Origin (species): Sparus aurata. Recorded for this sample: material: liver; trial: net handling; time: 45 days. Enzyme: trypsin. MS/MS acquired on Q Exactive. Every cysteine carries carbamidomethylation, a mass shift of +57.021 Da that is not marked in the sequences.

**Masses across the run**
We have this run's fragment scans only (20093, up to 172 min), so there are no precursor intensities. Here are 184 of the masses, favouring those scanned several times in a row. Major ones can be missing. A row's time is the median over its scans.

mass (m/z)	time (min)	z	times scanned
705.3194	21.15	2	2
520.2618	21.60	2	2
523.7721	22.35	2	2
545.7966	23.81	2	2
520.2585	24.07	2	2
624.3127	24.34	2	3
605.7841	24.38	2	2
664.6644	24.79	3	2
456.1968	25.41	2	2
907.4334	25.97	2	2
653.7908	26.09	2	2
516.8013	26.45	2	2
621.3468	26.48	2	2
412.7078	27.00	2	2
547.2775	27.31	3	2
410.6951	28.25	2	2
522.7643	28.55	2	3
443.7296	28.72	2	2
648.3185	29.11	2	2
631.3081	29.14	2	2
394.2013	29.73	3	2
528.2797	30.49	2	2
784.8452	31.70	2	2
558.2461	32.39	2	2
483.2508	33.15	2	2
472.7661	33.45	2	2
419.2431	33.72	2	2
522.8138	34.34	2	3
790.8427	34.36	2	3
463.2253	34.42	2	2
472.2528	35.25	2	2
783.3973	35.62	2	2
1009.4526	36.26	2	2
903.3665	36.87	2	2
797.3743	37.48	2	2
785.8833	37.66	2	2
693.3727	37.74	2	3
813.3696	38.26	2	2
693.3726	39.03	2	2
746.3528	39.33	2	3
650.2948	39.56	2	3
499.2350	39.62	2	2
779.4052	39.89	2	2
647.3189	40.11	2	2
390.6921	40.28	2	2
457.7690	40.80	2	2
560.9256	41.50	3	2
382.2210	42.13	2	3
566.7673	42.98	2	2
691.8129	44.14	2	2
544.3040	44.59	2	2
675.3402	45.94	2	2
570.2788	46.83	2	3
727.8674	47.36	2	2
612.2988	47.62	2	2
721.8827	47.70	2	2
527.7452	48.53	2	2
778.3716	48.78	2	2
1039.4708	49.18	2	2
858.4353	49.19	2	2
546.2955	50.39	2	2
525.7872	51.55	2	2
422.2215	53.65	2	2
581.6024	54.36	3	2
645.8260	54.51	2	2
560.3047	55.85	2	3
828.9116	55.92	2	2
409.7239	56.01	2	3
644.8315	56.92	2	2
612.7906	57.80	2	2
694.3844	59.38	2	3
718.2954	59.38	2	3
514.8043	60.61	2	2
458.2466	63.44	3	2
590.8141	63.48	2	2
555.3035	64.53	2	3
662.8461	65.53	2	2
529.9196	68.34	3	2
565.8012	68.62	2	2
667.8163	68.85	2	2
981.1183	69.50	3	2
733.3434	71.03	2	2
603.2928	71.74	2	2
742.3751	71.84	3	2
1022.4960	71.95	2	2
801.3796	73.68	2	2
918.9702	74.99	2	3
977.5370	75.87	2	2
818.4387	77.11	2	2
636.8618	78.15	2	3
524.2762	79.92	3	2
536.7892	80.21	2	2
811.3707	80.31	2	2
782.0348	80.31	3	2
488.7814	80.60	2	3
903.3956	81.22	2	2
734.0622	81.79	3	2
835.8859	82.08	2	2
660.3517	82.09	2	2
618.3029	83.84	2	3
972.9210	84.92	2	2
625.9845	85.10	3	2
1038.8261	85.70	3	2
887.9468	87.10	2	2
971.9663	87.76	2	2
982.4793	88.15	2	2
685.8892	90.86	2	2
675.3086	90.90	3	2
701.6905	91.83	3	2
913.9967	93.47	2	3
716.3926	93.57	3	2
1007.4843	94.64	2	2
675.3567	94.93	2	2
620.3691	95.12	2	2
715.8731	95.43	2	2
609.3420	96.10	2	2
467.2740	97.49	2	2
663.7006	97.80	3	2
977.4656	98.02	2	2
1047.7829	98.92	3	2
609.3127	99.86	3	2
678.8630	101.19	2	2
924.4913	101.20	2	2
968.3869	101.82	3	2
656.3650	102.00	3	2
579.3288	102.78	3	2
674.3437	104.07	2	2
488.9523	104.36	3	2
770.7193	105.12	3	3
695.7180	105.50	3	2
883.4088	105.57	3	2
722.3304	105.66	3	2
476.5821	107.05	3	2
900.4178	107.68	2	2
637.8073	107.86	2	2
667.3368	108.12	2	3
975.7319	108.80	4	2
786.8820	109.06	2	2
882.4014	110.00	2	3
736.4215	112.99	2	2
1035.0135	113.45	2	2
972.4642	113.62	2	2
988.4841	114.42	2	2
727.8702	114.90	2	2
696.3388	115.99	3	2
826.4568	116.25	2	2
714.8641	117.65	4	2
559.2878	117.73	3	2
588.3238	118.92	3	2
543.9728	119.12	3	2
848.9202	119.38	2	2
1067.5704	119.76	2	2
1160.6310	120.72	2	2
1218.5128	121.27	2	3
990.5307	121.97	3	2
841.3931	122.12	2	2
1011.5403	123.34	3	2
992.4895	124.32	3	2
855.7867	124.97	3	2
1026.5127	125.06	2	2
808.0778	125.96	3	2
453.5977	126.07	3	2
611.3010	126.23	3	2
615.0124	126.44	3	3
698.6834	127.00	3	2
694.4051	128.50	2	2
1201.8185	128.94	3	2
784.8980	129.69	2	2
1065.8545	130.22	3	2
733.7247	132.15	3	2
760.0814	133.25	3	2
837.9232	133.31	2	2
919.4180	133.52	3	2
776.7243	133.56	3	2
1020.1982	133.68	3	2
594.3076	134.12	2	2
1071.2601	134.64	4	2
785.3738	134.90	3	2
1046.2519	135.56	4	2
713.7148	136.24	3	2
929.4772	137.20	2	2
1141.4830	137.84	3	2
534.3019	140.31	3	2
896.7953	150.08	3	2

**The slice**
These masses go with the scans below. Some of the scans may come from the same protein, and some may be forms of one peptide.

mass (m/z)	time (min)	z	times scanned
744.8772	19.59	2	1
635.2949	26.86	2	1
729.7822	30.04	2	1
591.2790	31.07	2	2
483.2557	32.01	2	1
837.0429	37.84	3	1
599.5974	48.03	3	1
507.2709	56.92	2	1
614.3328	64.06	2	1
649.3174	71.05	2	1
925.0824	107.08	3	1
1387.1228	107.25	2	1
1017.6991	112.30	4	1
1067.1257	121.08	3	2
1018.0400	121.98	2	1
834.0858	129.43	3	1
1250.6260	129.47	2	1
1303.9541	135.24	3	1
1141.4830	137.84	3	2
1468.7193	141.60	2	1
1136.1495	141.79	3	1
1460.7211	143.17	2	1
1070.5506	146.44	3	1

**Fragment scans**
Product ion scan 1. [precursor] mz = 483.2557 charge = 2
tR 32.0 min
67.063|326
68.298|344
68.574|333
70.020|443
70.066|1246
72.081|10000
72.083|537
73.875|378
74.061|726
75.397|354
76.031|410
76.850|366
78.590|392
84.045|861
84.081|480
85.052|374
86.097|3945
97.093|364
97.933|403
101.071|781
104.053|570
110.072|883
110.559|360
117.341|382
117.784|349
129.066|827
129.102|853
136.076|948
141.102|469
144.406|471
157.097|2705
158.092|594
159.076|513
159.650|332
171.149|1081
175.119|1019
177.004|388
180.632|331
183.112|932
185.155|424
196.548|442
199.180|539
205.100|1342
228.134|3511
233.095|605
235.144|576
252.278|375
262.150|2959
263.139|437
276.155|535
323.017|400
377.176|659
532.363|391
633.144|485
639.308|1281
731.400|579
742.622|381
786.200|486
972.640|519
Putative peptide: GAVVYVDSR
Confidence: confident
Competing matches: nothing close
Source protein: Ketimine reductase mu-crystallin (CRYM, A0A671WTW6)
Ions assigned:
- 72.081: imm V
- 101.071: a2
- 129.066: b2
- 136.076: imm Y
- 158.092: y1-NH3
- 175.119: y1
- 228.134: b3
- 235.144: int(VY-CO)
- 262.150: y2
- 263.139: int(VY)
- 377.176: y3
- 639.308: y5

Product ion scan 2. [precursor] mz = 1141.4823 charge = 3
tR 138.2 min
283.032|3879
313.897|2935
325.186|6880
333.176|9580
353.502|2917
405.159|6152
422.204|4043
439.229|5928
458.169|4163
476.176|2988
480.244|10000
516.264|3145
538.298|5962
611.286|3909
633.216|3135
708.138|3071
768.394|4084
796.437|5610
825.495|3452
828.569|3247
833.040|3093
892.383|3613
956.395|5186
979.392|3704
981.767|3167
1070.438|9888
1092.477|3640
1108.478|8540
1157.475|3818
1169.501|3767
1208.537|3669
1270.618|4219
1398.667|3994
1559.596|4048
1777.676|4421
Putative peptide: TGAMDVCPFIPVQNVSM(ox)DDCVNCANMFGEK
Confidence: leaning
Competing matches: TGAM(ox)DVCPFIPVQNVSMDDCVNCANMFGEK (doubtful)
Source protein: Formimidoyltransferase-cyclodeaminase (FTCD, A0A671YZ77)
Ions assigned, assuming the first:
- 325.186: int(PVQ)
- 333.176: y3
- 405.159: int(CPF)
- 439.229: int(PVQN)
- 458.169: b5-H2O
- 476.176: b5
- 480.244: y4
- 538.298: int(PVQNV)
- 611.286: y5
- 956.395: y8
- 979.392: b9
- 1070.438: y9
- 1092.477: b10
- 1157.475: y20-NH3²⁺
- 1169.501: y10
- 1398.667: b13-H2O
- 1559.596: y13

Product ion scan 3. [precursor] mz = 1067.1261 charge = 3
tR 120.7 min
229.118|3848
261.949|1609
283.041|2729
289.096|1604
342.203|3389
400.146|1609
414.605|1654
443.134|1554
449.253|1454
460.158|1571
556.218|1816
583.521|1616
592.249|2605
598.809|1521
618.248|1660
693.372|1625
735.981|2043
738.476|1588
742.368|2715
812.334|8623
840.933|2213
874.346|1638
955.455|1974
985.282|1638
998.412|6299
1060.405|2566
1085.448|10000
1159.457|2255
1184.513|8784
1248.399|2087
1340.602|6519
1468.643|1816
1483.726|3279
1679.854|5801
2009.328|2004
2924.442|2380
Putative peptide: DSCQGDSGGPVVCNGQLQGVVSWGYGCAER
Confidence: fairly confident
Competing matches: nothing close
Source protein: trypsin (LOC115566653, A0A671WLF8)
Ions assigned:
- 289.096: int(CQ)
- 460.158: int(CNGQ)
- 592.249: y5
- 812.334: y7
- 998.412: y8
- 1060.405: b11
- 1085.448: y9
- 1159.457: b12
- 1184.513: y10
- 1340.602: y12

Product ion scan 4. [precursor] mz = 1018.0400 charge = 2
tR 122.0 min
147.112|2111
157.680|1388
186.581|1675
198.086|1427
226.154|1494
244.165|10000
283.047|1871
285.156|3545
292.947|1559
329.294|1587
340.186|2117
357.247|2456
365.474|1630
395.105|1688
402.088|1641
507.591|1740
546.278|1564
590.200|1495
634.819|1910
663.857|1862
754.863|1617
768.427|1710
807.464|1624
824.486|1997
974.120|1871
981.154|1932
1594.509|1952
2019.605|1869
Putative peptide: GLNLEQLEQADQPELIPK
Confidence: fairly confident
Competing matches: nothing close
Source protein: Serpin family A member 10 (SERPINA10, A0A671W5J0)
Ions assigned:
- 147.112: y1
- 226.154: y2-H2O
- 244.165: y2
- 285.156: b3
- 340.186: int(PEL)
- 357.247: y3
- 768.427: b7
- 807.464: y7-NH3
- 824.486: y7

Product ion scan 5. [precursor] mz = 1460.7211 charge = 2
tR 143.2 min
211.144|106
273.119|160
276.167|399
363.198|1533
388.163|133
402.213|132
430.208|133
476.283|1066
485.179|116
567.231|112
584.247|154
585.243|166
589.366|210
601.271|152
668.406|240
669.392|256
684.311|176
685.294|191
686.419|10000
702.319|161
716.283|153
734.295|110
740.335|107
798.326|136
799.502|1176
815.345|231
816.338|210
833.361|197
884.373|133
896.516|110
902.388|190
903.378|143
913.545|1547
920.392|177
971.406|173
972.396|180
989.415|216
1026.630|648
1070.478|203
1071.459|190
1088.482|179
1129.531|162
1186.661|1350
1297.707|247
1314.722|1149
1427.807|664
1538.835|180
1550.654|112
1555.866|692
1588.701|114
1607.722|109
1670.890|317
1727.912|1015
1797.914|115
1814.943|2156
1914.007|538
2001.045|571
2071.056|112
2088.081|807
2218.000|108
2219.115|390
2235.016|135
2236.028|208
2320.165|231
Putative peptide: VSGWGNTMSSVSGDQLQCLNIPILSTR
Confidence: confident
Competing matches: nothing close
Source protein: a variant or close relative of trypsin (LOC115566653, A0A671WLF8)
Ions assigned:
- 211.144: int(IP)
- 273.119: int(GNT)
- 276.167: y2
- 363.198: y3
- 388.163: int(CLN)
- 402.213: a4
- 430.208: b4
- 476.283: y4
- 584.247: b6-NH3
- 589.366: y5
- 601.271: b6
- 668.406: y6-H2O
- 669.392: y6-NH3
- 684.311: b7-H2O
- 685.294: b7-NH3
- 686.419: y6
- 702.319: b7
- 799.502: y7
- 815.345: b8-H2O
- 816.338: b8-NH3
- 833.361: b8
- 896.516: y8-NH3
- 902.388: b9-H2O
- 913.545: y8
- 920.392: b9
- 989.415: b10-H2O
- 1026.630: y9
- 1088.482: b11-H2O
- 1186.661: y10
- 1314.722: y11
- 1427.807: y12
- 1538.835: y13-NH3
- 1555.866: y13
- 1588.701: b16-H2O
- 1670.890: y14
- 1727.912: y15
- 1797.914: y16-NH3
- 1814.943: y16
- 1914.007: y17
- 2001.045: y18
- 2071.056: y19-NH3
- 2088.081: y19
- 2218.000: b21-NH3
- 2219.115: y20
- 2235.016: b21
- 2236.028: b21 isotope
- 2320.165: y21

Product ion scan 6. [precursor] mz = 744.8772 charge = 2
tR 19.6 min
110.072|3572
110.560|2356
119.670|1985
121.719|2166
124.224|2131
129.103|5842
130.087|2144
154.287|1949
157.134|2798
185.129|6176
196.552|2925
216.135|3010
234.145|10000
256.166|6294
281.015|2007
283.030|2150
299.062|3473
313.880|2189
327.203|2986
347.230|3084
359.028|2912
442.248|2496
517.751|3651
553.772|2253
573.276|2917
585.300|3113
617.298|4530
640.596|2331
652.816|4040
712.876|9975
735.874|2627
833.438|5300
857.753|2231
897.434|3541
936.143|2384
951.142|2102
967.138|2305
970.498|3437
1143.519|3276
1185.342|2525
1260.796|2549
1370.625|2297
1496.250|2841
Putative peptide: IAAAQHSM(ox)TGSAISK
Confidence: confident
Competing matches: nothing close
Source protein: Phosphatidylinositol-binding clathrin assembly protein (si:ch211-200p22.4, A0A671W062)
Ions assigned:
- 110.072: imm H
- 129.103: y1-H2O
- 130.087: y1-NH3
- 157.134: a2
- 185.129: b2
- 216.135: y2-H2O
- 234.145: y2
- 256.166: b3
- 327.203: b4
- 347.230: y3
- 517.751: y10²⁺
- 585.300: y12-CH4SO²⁺
- 617.298: y12²⁺
- 652.816: y13²⁺
- 712.876: precursor-CH4SO²⁺
- 735.874: precursor-H2O²⁺
- 833.438: y9-CH4SO
- 897.434: y9
- 970.498: y10-CH4SO

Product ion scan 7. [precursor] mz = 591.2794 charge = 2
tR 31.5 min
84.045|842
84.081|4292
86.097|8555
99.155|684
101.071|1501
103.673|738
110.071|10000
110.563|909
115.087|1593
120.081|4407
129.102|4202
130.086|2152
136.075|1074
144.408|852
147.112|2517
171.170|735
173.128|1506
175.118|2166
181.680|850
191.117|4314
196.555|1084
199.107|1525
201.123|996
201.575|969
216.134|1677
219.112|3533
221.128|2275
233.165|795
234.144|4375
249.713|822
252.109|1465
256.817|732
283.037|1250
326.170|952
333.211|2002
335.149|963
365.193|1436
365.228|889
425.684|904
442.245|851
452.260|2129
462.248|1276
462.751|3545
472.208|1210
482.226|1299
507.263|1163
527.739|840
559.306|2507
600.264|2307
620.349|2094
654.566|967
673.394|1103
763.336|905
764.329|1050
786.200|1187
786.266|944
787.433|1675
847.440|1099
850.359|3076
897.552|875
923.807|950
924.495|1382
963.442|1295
Putative peptide: AFLSYQHCR
Confidence: confident
Competing matches: nothing close
Source protein: Complement C3-like (LOC115582874, A0A671YQN5)
Ions assigned:
- 84.045: imm Q-NH3
- 86.097: imm L/I
- 101.071: imm Q
- 110.071: imm H
- 120.081: imm F
- 136.075: imm Y
- 175.118: y1
- 191.117: a2
- 219.112: b2
- 335.149: y2
- 425.684: y6²⁺
- 472.208: y3
- 482.226: y7²⁺
- 600.264: y4
- 763.336: y5
- 850.359: y6
- 963.442: y7
Likely interfering peptide: AALHNLPEVSK, charge 2, m/z 589.83; its peaks: y1 147.112, y2 234.144, y3 333.211, b5 507.263, y5 559.306, b6 620.349

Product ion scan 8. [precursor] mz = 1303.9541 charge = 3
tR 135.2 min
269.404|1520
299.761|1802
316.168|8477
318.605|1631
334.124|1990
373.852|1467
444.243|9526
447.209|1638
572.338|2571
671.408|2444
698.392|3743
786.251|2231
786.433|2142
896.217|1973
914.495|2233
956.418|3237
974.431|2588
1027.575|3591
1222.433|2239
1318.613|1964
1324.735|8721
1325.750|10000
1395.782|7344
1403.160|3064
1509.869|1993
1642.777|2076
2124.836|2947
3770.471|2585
Putative peptide: IMAMLEDSTIAVGGENDESDCYIAPTVLQDVKPEAK
Confidence: fairly confident
Competing matches: nothing close
Source protein: Aldehyde dehydrogenase (aldh3a2b, A0A671W9Z7)
Ions assigned:
- 316.168: b3
- 334.124: int(MAM)
- 444.243: y4
- 447.209: b4
- 572.338: y5
- 671.408: y6
- 698.392: y13²⁺
- 786.433: y7
- 914.495: y8
- 974.431: b9-H2O
- 1027.575: y9
- 1324.735: y12
- 1395.782: y13
- 1403.160: y26²⁺

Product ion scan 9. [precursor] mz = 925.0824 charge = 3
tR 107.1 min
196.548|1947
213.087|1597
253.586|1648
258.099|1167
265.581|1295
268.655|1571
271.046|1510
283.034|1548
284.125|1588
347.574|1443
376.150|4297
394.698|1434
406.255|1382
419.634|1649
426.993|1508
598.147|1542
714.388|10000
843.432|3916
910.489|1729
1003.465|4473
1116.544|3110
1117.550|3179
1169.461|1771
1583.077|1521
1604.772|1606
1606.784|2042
Putative peptide: YTNCGQTCIAPDYILCEPSIQNR
Confidence: tentative
Competing matches: nothing close
Source protein: Aldehyde dehydrogenase (aldh3a2b, A0A671W9Z7), if the peptide is right
Ions assigned:
- 213.087: int(PD)
- 284.125: int(APD)
- 376.150: int(PDY)
- 714.388: y6
- 843.432: y7
- 1003.465: y8
- 1116.544: y9
- 1117.550: y9 isotope
- 1169.461: b10
- 1604.772: y13

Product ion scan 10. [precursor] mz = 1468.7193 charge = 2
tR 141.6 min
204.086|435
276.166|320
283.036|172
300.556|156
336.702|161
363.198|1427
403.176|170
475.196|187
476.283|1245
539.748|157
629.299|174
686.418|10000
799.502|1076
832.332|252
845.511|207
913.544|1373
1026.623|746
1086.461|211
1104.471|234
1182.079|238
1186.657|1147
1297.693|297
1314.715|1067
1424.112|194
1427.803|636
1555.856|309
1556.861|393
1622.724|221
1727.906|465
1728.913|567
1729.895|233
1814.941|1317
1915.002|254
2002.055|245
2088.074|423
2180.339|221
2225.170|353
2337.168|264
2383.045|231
Against scan 5, the neutral mass is about 16.00 Da heavier. The peaks in common include that scan's y9, y10, y11, y12, y13, y15, y16 and y19.
Putative peptide: VSGWGNTM(ox)SSVSGDQLQCLNIPILSTR
Confidence: confident
Competing matches: nothing close
Source protein: a variant or close relative of trypsin (LOC115566653, A0A671WLF8)
Ions assigned:
- 276.166: y2
- 363.198: y3
- 476.283: y4
- 686.418: y6
- 799.502: y7
- 832.332: b8-NH3
- 913.544: y8
- 1026.623: y9
- 1104.471: b11-H2O
- 1186.657: y10
- 1297.693: y11-NH3
- 1314.715: y11
- 1427.803: y12
- 1555.856: y13
- 1556.861: y13 isotope
- 1727.906: y15
- 1728.913: y15 isotope
- 1814.941: y16
- 2088.074: y19

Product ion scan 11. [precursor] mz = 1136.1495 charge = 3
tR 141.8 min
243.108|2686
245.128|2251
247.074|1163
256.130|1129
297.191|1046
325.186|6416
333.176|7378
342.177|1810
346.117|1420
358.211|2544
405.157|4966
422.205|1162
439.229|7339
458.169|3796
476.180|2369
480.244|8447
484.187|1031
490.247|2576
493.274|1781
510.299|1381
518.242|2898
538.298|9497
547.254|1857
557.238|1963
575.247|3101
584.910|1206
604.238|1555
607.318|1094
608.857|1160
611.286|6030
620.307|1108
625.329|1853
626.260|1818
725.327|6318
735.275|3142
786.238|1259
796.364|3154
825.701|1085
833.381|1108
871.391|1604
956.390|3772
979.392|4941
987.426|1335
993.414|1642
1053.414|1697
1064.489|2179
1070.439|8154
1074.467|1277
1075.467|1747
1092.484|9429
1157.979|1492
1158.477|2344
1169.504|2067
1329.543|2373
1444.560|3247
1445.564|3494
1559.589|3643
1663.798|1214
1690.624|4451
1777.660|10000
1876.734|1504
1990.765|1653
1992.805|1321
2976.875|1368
Putative peptide: TGAMDVCPFIPVQNVSMDDCVNCANMFGEK
Confidence: confident
Competing matches: nothing close
Source protein: Formimidoyltransferase-cyclodeaminase (FTCD, A0A671YZ77)
Ions assigned:
- 243.108: int(QN)
- 245.128: int(PF)
- 247.074: int(MD)
- 325.186: int(PVQ)
- 333.176: y3
- 342.177: int(VQN)
- 346.117: int(NCA)
- 358.211: int(PFI)
- 405.157: int(CPF)
- 439.229: int(PVQN)
- 458.169: b5-H2O
- 476.180: b5
- 480.244: y4
- 518.242: int(CPFI)
- 538.298: int(PVQNV)
- 547.254: a6
- 557.238: b6-H2O
- 575.247: b6
- 611.286: y5
- 625.329: int(PVQNVS)
- 725.327: y6
- 735.275: b7
- 796.364: y7
- 956.390: y8
- 979.392: b9
- 1053.414: y9-NH3
- 1064.489: a10
- 1070.439: y9
- 1074.467: b10-H2O
- 1092.484: b10
- 1157.979: y20²⁺
- 1158.477: y20²⁺ isotope
- 1169.504: y10
- 1329.543: y11
- 1444.560: y12
- 1445.564: y12 isotope
- 1559.589: y13
- 1690.624: y14
- 1777.660: y15
- 1876.734: y16
- 1990.765: y17

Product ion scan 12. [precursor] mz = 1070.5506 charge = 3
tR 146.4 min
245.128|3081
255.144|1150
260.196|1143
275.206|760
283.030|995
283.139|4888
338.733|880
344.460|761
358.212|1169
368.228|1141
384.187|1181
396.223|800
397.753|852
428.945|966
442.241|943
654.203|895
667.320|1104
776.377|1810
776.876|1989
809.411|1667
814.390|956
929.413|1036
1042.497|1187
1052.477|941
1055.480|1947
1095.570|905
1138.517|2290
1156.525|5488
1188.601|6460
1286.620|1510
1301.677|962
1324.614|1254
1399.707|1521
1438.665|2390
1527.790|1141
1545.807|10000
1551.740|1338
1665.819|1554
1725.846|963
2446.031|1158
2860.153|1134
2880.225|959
Putative peptide: GLTDLTHAMDTPANIIPFLPGHFEVFDLK
Confidence: fairly confident
Competing matches: nothing close
Source protein: Asparagine synthetase [glutamine-hydrolyzing] (ASNS, A0A671WEI7)
Ions assigned:
- 245.128: int(PF)
- 260.196: y2
- 283.139: int(PAN)
- 358.212: int(IPF)
- 384.187: int(TPAN)
- 396.223: int(PANI)
- 667.320: int(PGHFEV)
- 776.377: b15²⁺
- 776.876: b15²⁺ isotope
- 809.411: b8
- 1055.480: b10
- 1138.517: b11-H2O
- 1156.525: b11
- 1188.601: y10
- 1286.620: b24-NH3²⁺
- 1301.677: y11
- 1324.614: b13
- 1438.665: b14
- 1527.790: y13-H2O
- 1545.807: y13
- 1551.740: b15

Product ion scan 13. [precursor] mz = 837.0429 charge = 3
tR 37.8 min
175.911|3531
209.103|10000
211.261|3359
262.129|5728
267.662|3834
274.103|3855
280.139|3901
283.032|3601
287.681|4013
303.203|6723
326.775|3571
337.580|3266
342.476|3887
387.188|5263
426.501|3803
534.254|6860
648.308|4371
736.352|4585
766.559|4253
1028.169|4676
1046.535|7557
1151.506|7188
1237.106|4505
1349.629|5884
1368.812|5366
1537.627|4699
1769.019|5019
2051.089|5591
Putative peptide: no confident match

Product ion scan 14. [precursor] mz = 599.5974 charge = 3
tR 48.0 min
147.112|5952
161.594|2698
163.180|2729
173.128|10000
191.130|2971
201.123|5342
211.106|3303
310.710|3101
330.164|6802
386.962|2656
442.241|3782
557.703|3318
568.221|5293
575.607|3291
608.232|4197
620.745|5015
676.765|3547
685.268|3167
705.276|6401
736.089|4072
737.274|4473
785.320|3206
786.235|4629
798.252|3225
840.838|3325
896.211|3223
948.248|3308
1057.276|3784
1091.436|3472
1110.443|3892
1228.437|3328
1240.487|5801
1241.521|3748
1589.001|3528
Putative peptide: VQSIEMEQFHCCTK
Confidence: fairly confident
Competing matches: nothing close
Source protein: Asparagine synthetase [glutamine-hydrolyzing] (ASNS, A0A671WEI7)
Ions assigned:
- 147.112: y1
- 211.106: b2-NH3
- 330.164: int(SIE)
- 568.221: y4
- 620.745: y9²⁺
- 676.765: y10-NH3²⁺
- 685.268: y10²⁺
- 705.276: y5
- 785.320: y12²⁺
- 840.838: y13-NH3²⁺
- 1091.436: y8-H2O
- 1240.487: y9

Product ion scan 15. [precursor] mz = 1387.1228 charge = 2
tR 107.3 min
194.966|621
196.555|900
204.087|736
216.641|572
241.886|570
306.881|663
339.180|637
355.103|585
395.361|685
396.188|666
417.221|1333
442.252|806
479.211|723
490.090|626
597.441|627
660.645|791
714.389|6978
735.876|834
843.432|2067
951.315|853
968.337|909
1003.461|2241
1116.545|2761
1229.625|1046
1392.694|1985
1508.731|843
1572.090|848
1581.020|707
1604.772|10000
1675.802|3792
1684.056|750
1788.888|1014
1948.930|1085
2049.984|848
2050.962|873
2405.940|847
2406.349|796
Putative peptide: YTNCGQTCIAPDYILCEPSIQNR
Confidence: confident
Competing matches: nothing close
Source protein: Aldehyde dehydrogenase (aldh3a2b, A0A671W9Z7)
Ions assigned:
- 417.221: y3
- 714.389: y6
- 843.432: y7
- 1003.461: y8
- 1116.545: y9
- 1229.625: y10
- 1392.694: y11
- 1604.772: y13
- 1675.802: y14
- 1788.888: y15
- 1948.930: y16
- 2049.984: y17

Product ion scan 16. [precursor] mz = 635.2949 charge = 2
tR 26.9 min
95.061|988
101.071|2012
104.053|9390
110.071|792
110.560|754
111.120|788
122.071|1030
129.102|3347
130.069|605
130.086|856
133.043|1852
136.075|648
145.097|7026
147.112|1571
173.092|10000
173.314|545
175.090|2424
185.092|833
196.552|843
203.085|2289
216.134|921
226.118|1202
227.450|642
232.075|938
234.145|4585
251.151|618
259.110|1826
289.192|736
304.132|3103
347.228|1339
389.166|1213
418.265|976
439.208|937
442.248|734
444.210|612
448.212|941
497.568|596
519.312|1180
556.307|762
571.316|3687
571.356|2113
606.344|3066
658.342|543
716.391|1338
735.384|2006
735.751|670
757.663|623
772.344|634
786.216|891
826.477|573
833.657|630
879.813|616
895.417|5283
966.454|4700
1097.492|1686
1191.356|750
Putative peptide: TAMACESTAISK
Confidence: confident
Competing matches: nothing close
Source protein: Complement C3-like (LOC115582874, A0A671YQN5)
Ions assigned:
- 104.053: imm M
- 129.102: y1-H2O
- 130.086: y1-NH3
- 133.043: imm C(cam)
- 145.097: a2
- 147.112: y1
- 173.092: b2
- 175.090: int(AM-CO)
- 203.085: int(AM)
- 216.134: y2-H2O
- 232.075: int(AC)
- 234.145: y2
- 304.132: b3
- 347.228: y3
- 389.166: int(ESTA)
- 418.265: y4
- 439.208: y8-H2O²⁺
- 448.212: y8²⁺
- 519.312: y5
- 606.344: y6
- 735.384: y7
- 895.417: y8
- 966.454: y9
- 1097.492: y10

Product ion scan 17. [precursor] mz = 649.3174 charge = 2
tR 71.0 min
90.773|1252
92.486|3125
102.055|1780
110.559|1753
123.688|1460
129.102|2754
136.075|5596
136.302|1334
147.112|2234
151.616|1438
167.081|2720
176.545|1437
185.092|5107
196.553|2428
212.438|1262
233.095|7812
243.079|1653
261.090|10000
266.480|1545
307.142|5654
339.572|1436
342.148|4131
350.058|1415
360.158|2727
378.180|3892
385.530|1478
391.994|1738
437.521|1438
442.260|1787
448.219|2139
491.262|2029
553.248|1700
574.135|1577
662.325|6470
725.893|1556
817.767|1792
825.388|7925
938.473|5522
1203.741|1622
Putative peptide: EMVIYGNIACK
Confidence: confident
Competing matches: nothing close
Source protein: Formimidoyltransferase-cyclodeaminase (FTCD, A0A671YZ77)
Ions assigned:
- 102.055: a1
- 129.102: y1-H2O
- 136.075: imm Y
- 147.112: y1
- 233.095: a2
- 243.079: b2-H2O
- 261.090: b2
- 307.142: y2
- 342.148: b3-H2O
- 360.158: b3
- 378.180: y3
- 448.219: int(IYGN)
- 491.262: y4
- 662.325: y6
- 825.388: y7
- 938.473: y8

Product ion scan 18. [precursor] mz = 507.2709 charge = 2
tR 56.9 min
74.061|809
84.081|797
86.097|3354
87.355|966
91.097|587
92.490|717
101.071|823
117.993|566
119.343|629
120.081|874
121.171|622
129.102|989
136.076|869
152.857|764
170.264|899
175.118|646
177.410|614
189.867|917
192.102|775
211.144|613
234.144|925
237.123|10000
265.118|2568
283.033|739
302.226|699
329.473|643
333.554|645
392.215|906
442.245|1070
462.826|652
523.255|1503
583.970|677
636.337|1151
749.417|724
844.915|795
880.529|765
Putative peptide: TYLIMGTSK
Confidence: confident
Competing matches: nothing close
Source protein: Complement C3-like (LOC115582874, A0A671YQN5)
Ions assigned:
- 74.061: a1
- 84.081: imm K-NH3
- 86.097: imm L/I
- 129.102: y1-H2O
- 136.076: imm Y
- 234.144: y2
- 237.123: a2
- 265.118: b2
- 392.215: y4
- 523.255: y5
- 636.337: y6
- 749.417: y7

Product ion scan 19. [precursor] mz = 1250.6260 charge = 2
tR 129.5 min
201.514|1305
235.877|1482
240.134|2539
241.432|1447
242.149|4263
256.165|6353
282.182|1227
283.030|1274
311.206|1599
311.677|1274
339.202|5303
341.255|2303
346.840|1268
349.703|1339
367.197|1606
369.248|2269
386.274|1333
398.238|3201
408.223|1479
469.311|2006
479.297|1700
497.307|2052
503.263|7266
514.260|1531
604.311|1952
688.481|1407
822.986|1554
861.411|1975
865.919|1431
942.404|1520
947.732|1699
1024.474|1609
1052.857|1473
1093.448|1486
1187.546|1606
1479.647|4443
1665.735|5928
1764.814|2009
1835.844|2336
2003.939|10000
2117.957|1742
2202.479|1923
Putative peptide: VGVLQPAAVSVYEYYEQTPCVK
Confidence: confident
Competing matches: nothing close
Source protein: Complement C3-like (LOC115582874, A0A671YQN5)
Ions assigned:
- 240.134: int(PAA)
- 242.149: int(LQ)
- 256.165: b3
- 339.202: int(LQP)
- 341.255: a4
- 369.248: b4
- 398.238: int(GVLQ)
- 469.311: a5
- 479.297: b5-H2O
- 497.307: b5
- 503.263: y4
- 604.311: y5
- 861.411: y7
- 1024.474: y8
- 1187.546: y9
- 1479.647: y11
- 1665.735: y13
- 1764.814: y14
- 1835.844: y15
- 2003.939: y17

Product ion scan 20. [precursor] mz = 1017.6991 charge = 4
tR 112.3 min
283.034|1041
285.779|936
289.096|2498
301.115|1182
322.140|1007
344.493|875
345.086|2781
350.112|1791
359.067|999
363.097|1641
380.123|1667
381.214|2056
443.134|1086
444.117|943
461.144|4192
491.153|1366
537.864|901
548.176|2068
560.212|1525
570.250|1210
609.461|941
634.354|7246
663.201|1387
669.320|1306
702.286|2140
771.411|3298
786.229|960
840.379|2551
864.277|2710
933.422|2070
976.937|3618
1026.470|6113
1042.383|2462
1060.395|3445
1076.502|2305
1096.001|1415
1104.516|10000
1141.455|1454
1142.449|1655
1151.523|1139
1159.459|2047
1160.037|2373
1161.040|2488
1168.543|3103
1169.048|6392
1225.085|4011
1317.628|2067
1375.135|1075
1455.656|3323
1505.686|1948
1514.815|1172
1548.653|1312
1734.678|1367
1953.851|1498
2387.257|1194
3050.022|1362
Putative peptide: DSCQGDSGGPVVCNGELQGVVSWGYGCAERDHPGVYAK
Confidence: fairly confident
Competing matches: nothing close
Source protein: trypsin (LOC115566653, A0A671WLF8) (or a close relative)
Ions assigned:
- 289.096: int(CQ)
- 301.115: int(QGD)
- 345.086: b3-H2O
- 363.097: b3
- 381.214: y3
- 461.144: int(CQGD)
- 491.153: b4
- 548.176: b5
- 634.354: y6
- 663.201: b6
- 771.411: y7
- 840.379: y15²⁺
- 864.277: b9
- 933.422: y16²⁺
- 976.937: y17²⁺
- 1026.470: y18²⁺
- 1042.383: b11-H2O
- 1060.395: b11
- 1096.001: y20-NH3²⁺
- 1104.516: y20²⁺
- 1141.455: b12-H2O
- 1142.449: b12-NH3
- 1159.459: b12
- 1160.037: y21-NH3²⁺
- 1168.543: y21²⁺
- 1169.048: y21²⁺ isotope
- 1225.085: y22²⁺
- 1375.135: y25²⁺

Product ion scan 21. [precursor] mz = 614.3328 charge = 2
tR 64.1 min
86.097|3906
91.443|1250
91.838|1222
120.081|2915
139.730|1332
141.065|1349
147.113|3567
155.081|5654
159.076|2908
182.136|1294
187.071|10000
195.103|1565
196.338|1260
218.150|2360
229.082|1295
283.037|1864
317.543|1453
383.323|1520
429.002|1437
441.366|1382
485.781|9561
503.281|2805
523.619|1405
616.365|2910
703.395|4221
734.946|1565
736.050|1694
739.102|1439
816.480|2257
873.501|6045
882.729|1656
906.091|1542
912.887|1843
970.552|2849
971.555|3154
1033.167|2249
Putative peptide: GEAPGLSIGEVAK
Confidence: confident
Competing matches: nothing close
Source protein: High mobility group-T protein-like (LOC115594324, A0A671YGC2)
Ions assigned:
- 86.097: imm L/I
- 147.113: y1
- 155.081: int(PG)
- 159.076: a2
- 187.071: b2
- 218.150: y2
- 485.781: y10²⁺
- 503.281: y5
- 616.365: y6
- 703.395: y7
- 816.480: y8
- 873.501: y9
- 970.552: y10
- 971.555: y10 isotope

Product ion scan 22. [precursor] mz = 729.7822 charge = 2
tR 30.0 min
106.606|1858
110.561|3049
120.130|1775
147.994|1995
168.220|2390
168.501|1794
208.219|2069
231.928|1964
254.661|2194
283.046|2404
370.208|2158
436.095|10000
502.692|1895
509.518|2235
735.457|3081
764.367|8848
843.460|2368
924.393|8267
Putative peptide: CDCVCPNGYTGR
Confidence: fairly confident
Competing matches: nothing close
Source protein: Complement component C8 beta chain (C8B, A0A671W8S1)
Ions assigned:
- 436.095: b3
- 764.367: y7
- 924.393: y8

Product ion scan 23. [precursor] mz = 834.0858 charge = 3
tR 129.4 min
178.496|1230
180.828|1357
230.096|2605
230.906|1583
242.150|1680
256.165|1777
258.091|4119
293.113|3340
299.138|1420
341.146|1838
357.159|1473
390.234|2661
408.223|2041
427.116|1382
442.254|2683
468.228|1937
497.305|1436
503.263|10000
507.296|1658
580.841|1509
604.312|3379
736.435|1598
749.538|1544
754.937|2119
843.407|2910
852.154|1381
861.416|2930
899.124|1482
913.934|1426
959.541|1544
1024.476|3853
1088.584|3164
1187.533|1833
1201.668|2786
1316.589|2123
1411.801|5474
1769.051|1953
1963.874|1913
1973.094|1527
Same neutral mass as scan 19, in a different charge state and at about the same time. The peaks in common include scan 19's b3, b5, y4, y5, y7, y8 and y9.
Putative peptide: VGVLQPAAVSVYEYYEQTPCVK
Confidence: fairly confident
Competing matches: nothing close
Source protein: Complement C3-like (LOC115582874, A0A671YQN5)
Ions assigned:
- 242.150: int(AAV)
- 256.165: b3
- 357.159: int(PCV)
- 497.305: b5
- 503.263: y4
- 604.312: y5
- 736.435: b8
- 843.407: y7-H2O
- 861.416: y7
- 1024.476: y8
- 1187.533: y9
- 1316.589: y10

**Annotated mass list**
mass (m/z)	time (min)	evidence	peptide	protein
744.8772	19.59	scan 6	IAAAQHSM(ox)TGSAISK	si:ch211-200p22.4
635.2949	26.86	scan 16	TAMACESTAISK	Complement C3-like (A0A671YQN5)
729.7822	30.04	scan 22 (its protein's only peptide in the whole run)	CDCVCPNGYTGR	C8B (rests on one peptide)
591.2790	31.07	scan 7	AFLSYQHCR	Complement C3-like (A0A671YQN5)
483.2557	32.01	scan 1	GAVVYVDSR	CRYM
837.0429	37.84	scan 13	not assigned	-
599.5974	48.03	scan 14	VQSIEMEQFHCCTK	ASNS
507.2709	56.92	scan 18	TYLIMGTSK	Complement C3-like (A0A671YQN5)
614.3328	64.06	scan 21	GEAPGLSIGEVAK	High mobility group-T protein-like (A0A671YGC2)
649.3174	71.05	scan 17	EMVIYGNIACK	FTCD
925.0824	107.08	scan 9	YTNCGQTCIAPDYILCEPSIQNR (uncertain)	aldh3a2b, if the peptide is right
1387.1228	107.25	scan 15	YTNCGQTCIAPDYILCEPSIQNR	aldh3a2b
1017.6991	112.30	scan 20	DSCQGDSGGPVVCNGELQGVVSWGYGCAERDHPGVYAK	trypsin (A0A671WLF8) (or a close relative)
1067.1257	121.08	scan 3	DSCQGDSGGPVVCNGQLQGVVSWGYGCAER	trypsin (A0A671WLF8)
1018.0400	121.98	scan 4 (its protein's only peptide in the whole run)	GLNLEQLEQADQPELIPK	SERPINA10 (rests on one peptide)
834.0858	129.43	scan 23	VGVLQPAAVSVYEYYEQTPCVK	Complement C3-like (A0A671YQN5)
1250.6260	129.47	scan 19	VGVLQPAAVSVYEYYEQTPCVK	Complement C3-like (A0A671YQN5)
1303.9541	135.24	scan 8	IMAMLEDSTIAVGGENDESDCYIAPTVLQDVKPEAK	aldh3a2b
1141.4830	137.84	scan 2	TGAMDVCPFIPVQNVSM(ox)DDCVNCANMFGEK (site uncertain)	FTCD
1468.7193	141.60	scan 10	VSGWGNTM(ox)SSVSGDQLQCLNIPILSTR	a variant or close relative of trypsin (A0A671WLF8)
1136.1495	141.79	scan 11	TGAMDVCPFIPVQNVSMDDCVNCANMFGEK	FTCD
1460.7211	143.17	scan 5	VSGWGNTMSSVSGDQLQCLNIPILSTR	a variant or close relative of trypsin (A0A671WLF8)
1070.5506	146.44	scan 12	GLTDLTHAMDTPANIIPFLPGHFEVFDLK	ASNS

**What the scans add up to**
- Scans 2, 11 and 17: 2 peptides of Formimidoyltransferase-cyclodeaminase (FTCD, A0A671YZ77). These scans cover residues 85-114 and 466-476 of its 539 residues.
- Scans 3, 5, 10 and 20: 3 peptides of trypsin (LOC115566653, A0A671WLF8) or of its close relatives.
- Scans 7, 16, 18, 19 and 23: 4 peptides of Complement C3-like (LOC115582874, A0A671YQN5). These scans cover residues 1461-1482, 1523-1534, 1578-1586 and 1596-1604 of its 1660 residues.
- Scans 8 and 15: 2 peptides of Aldehyde dehydrogenase (aldh3a2b, A0A671W9Z7). These scans cover residues 237-259 and 294-329 of its 507 residues. Scan 9 may belong here too.
- Scans 12 and 14: 2 peptides of Asparagine synthetase [glutamine-hydrolyzing] (ASNS, A0A671WEI7). These scans cover residues 163-191 and 196-209 of its 561 residues.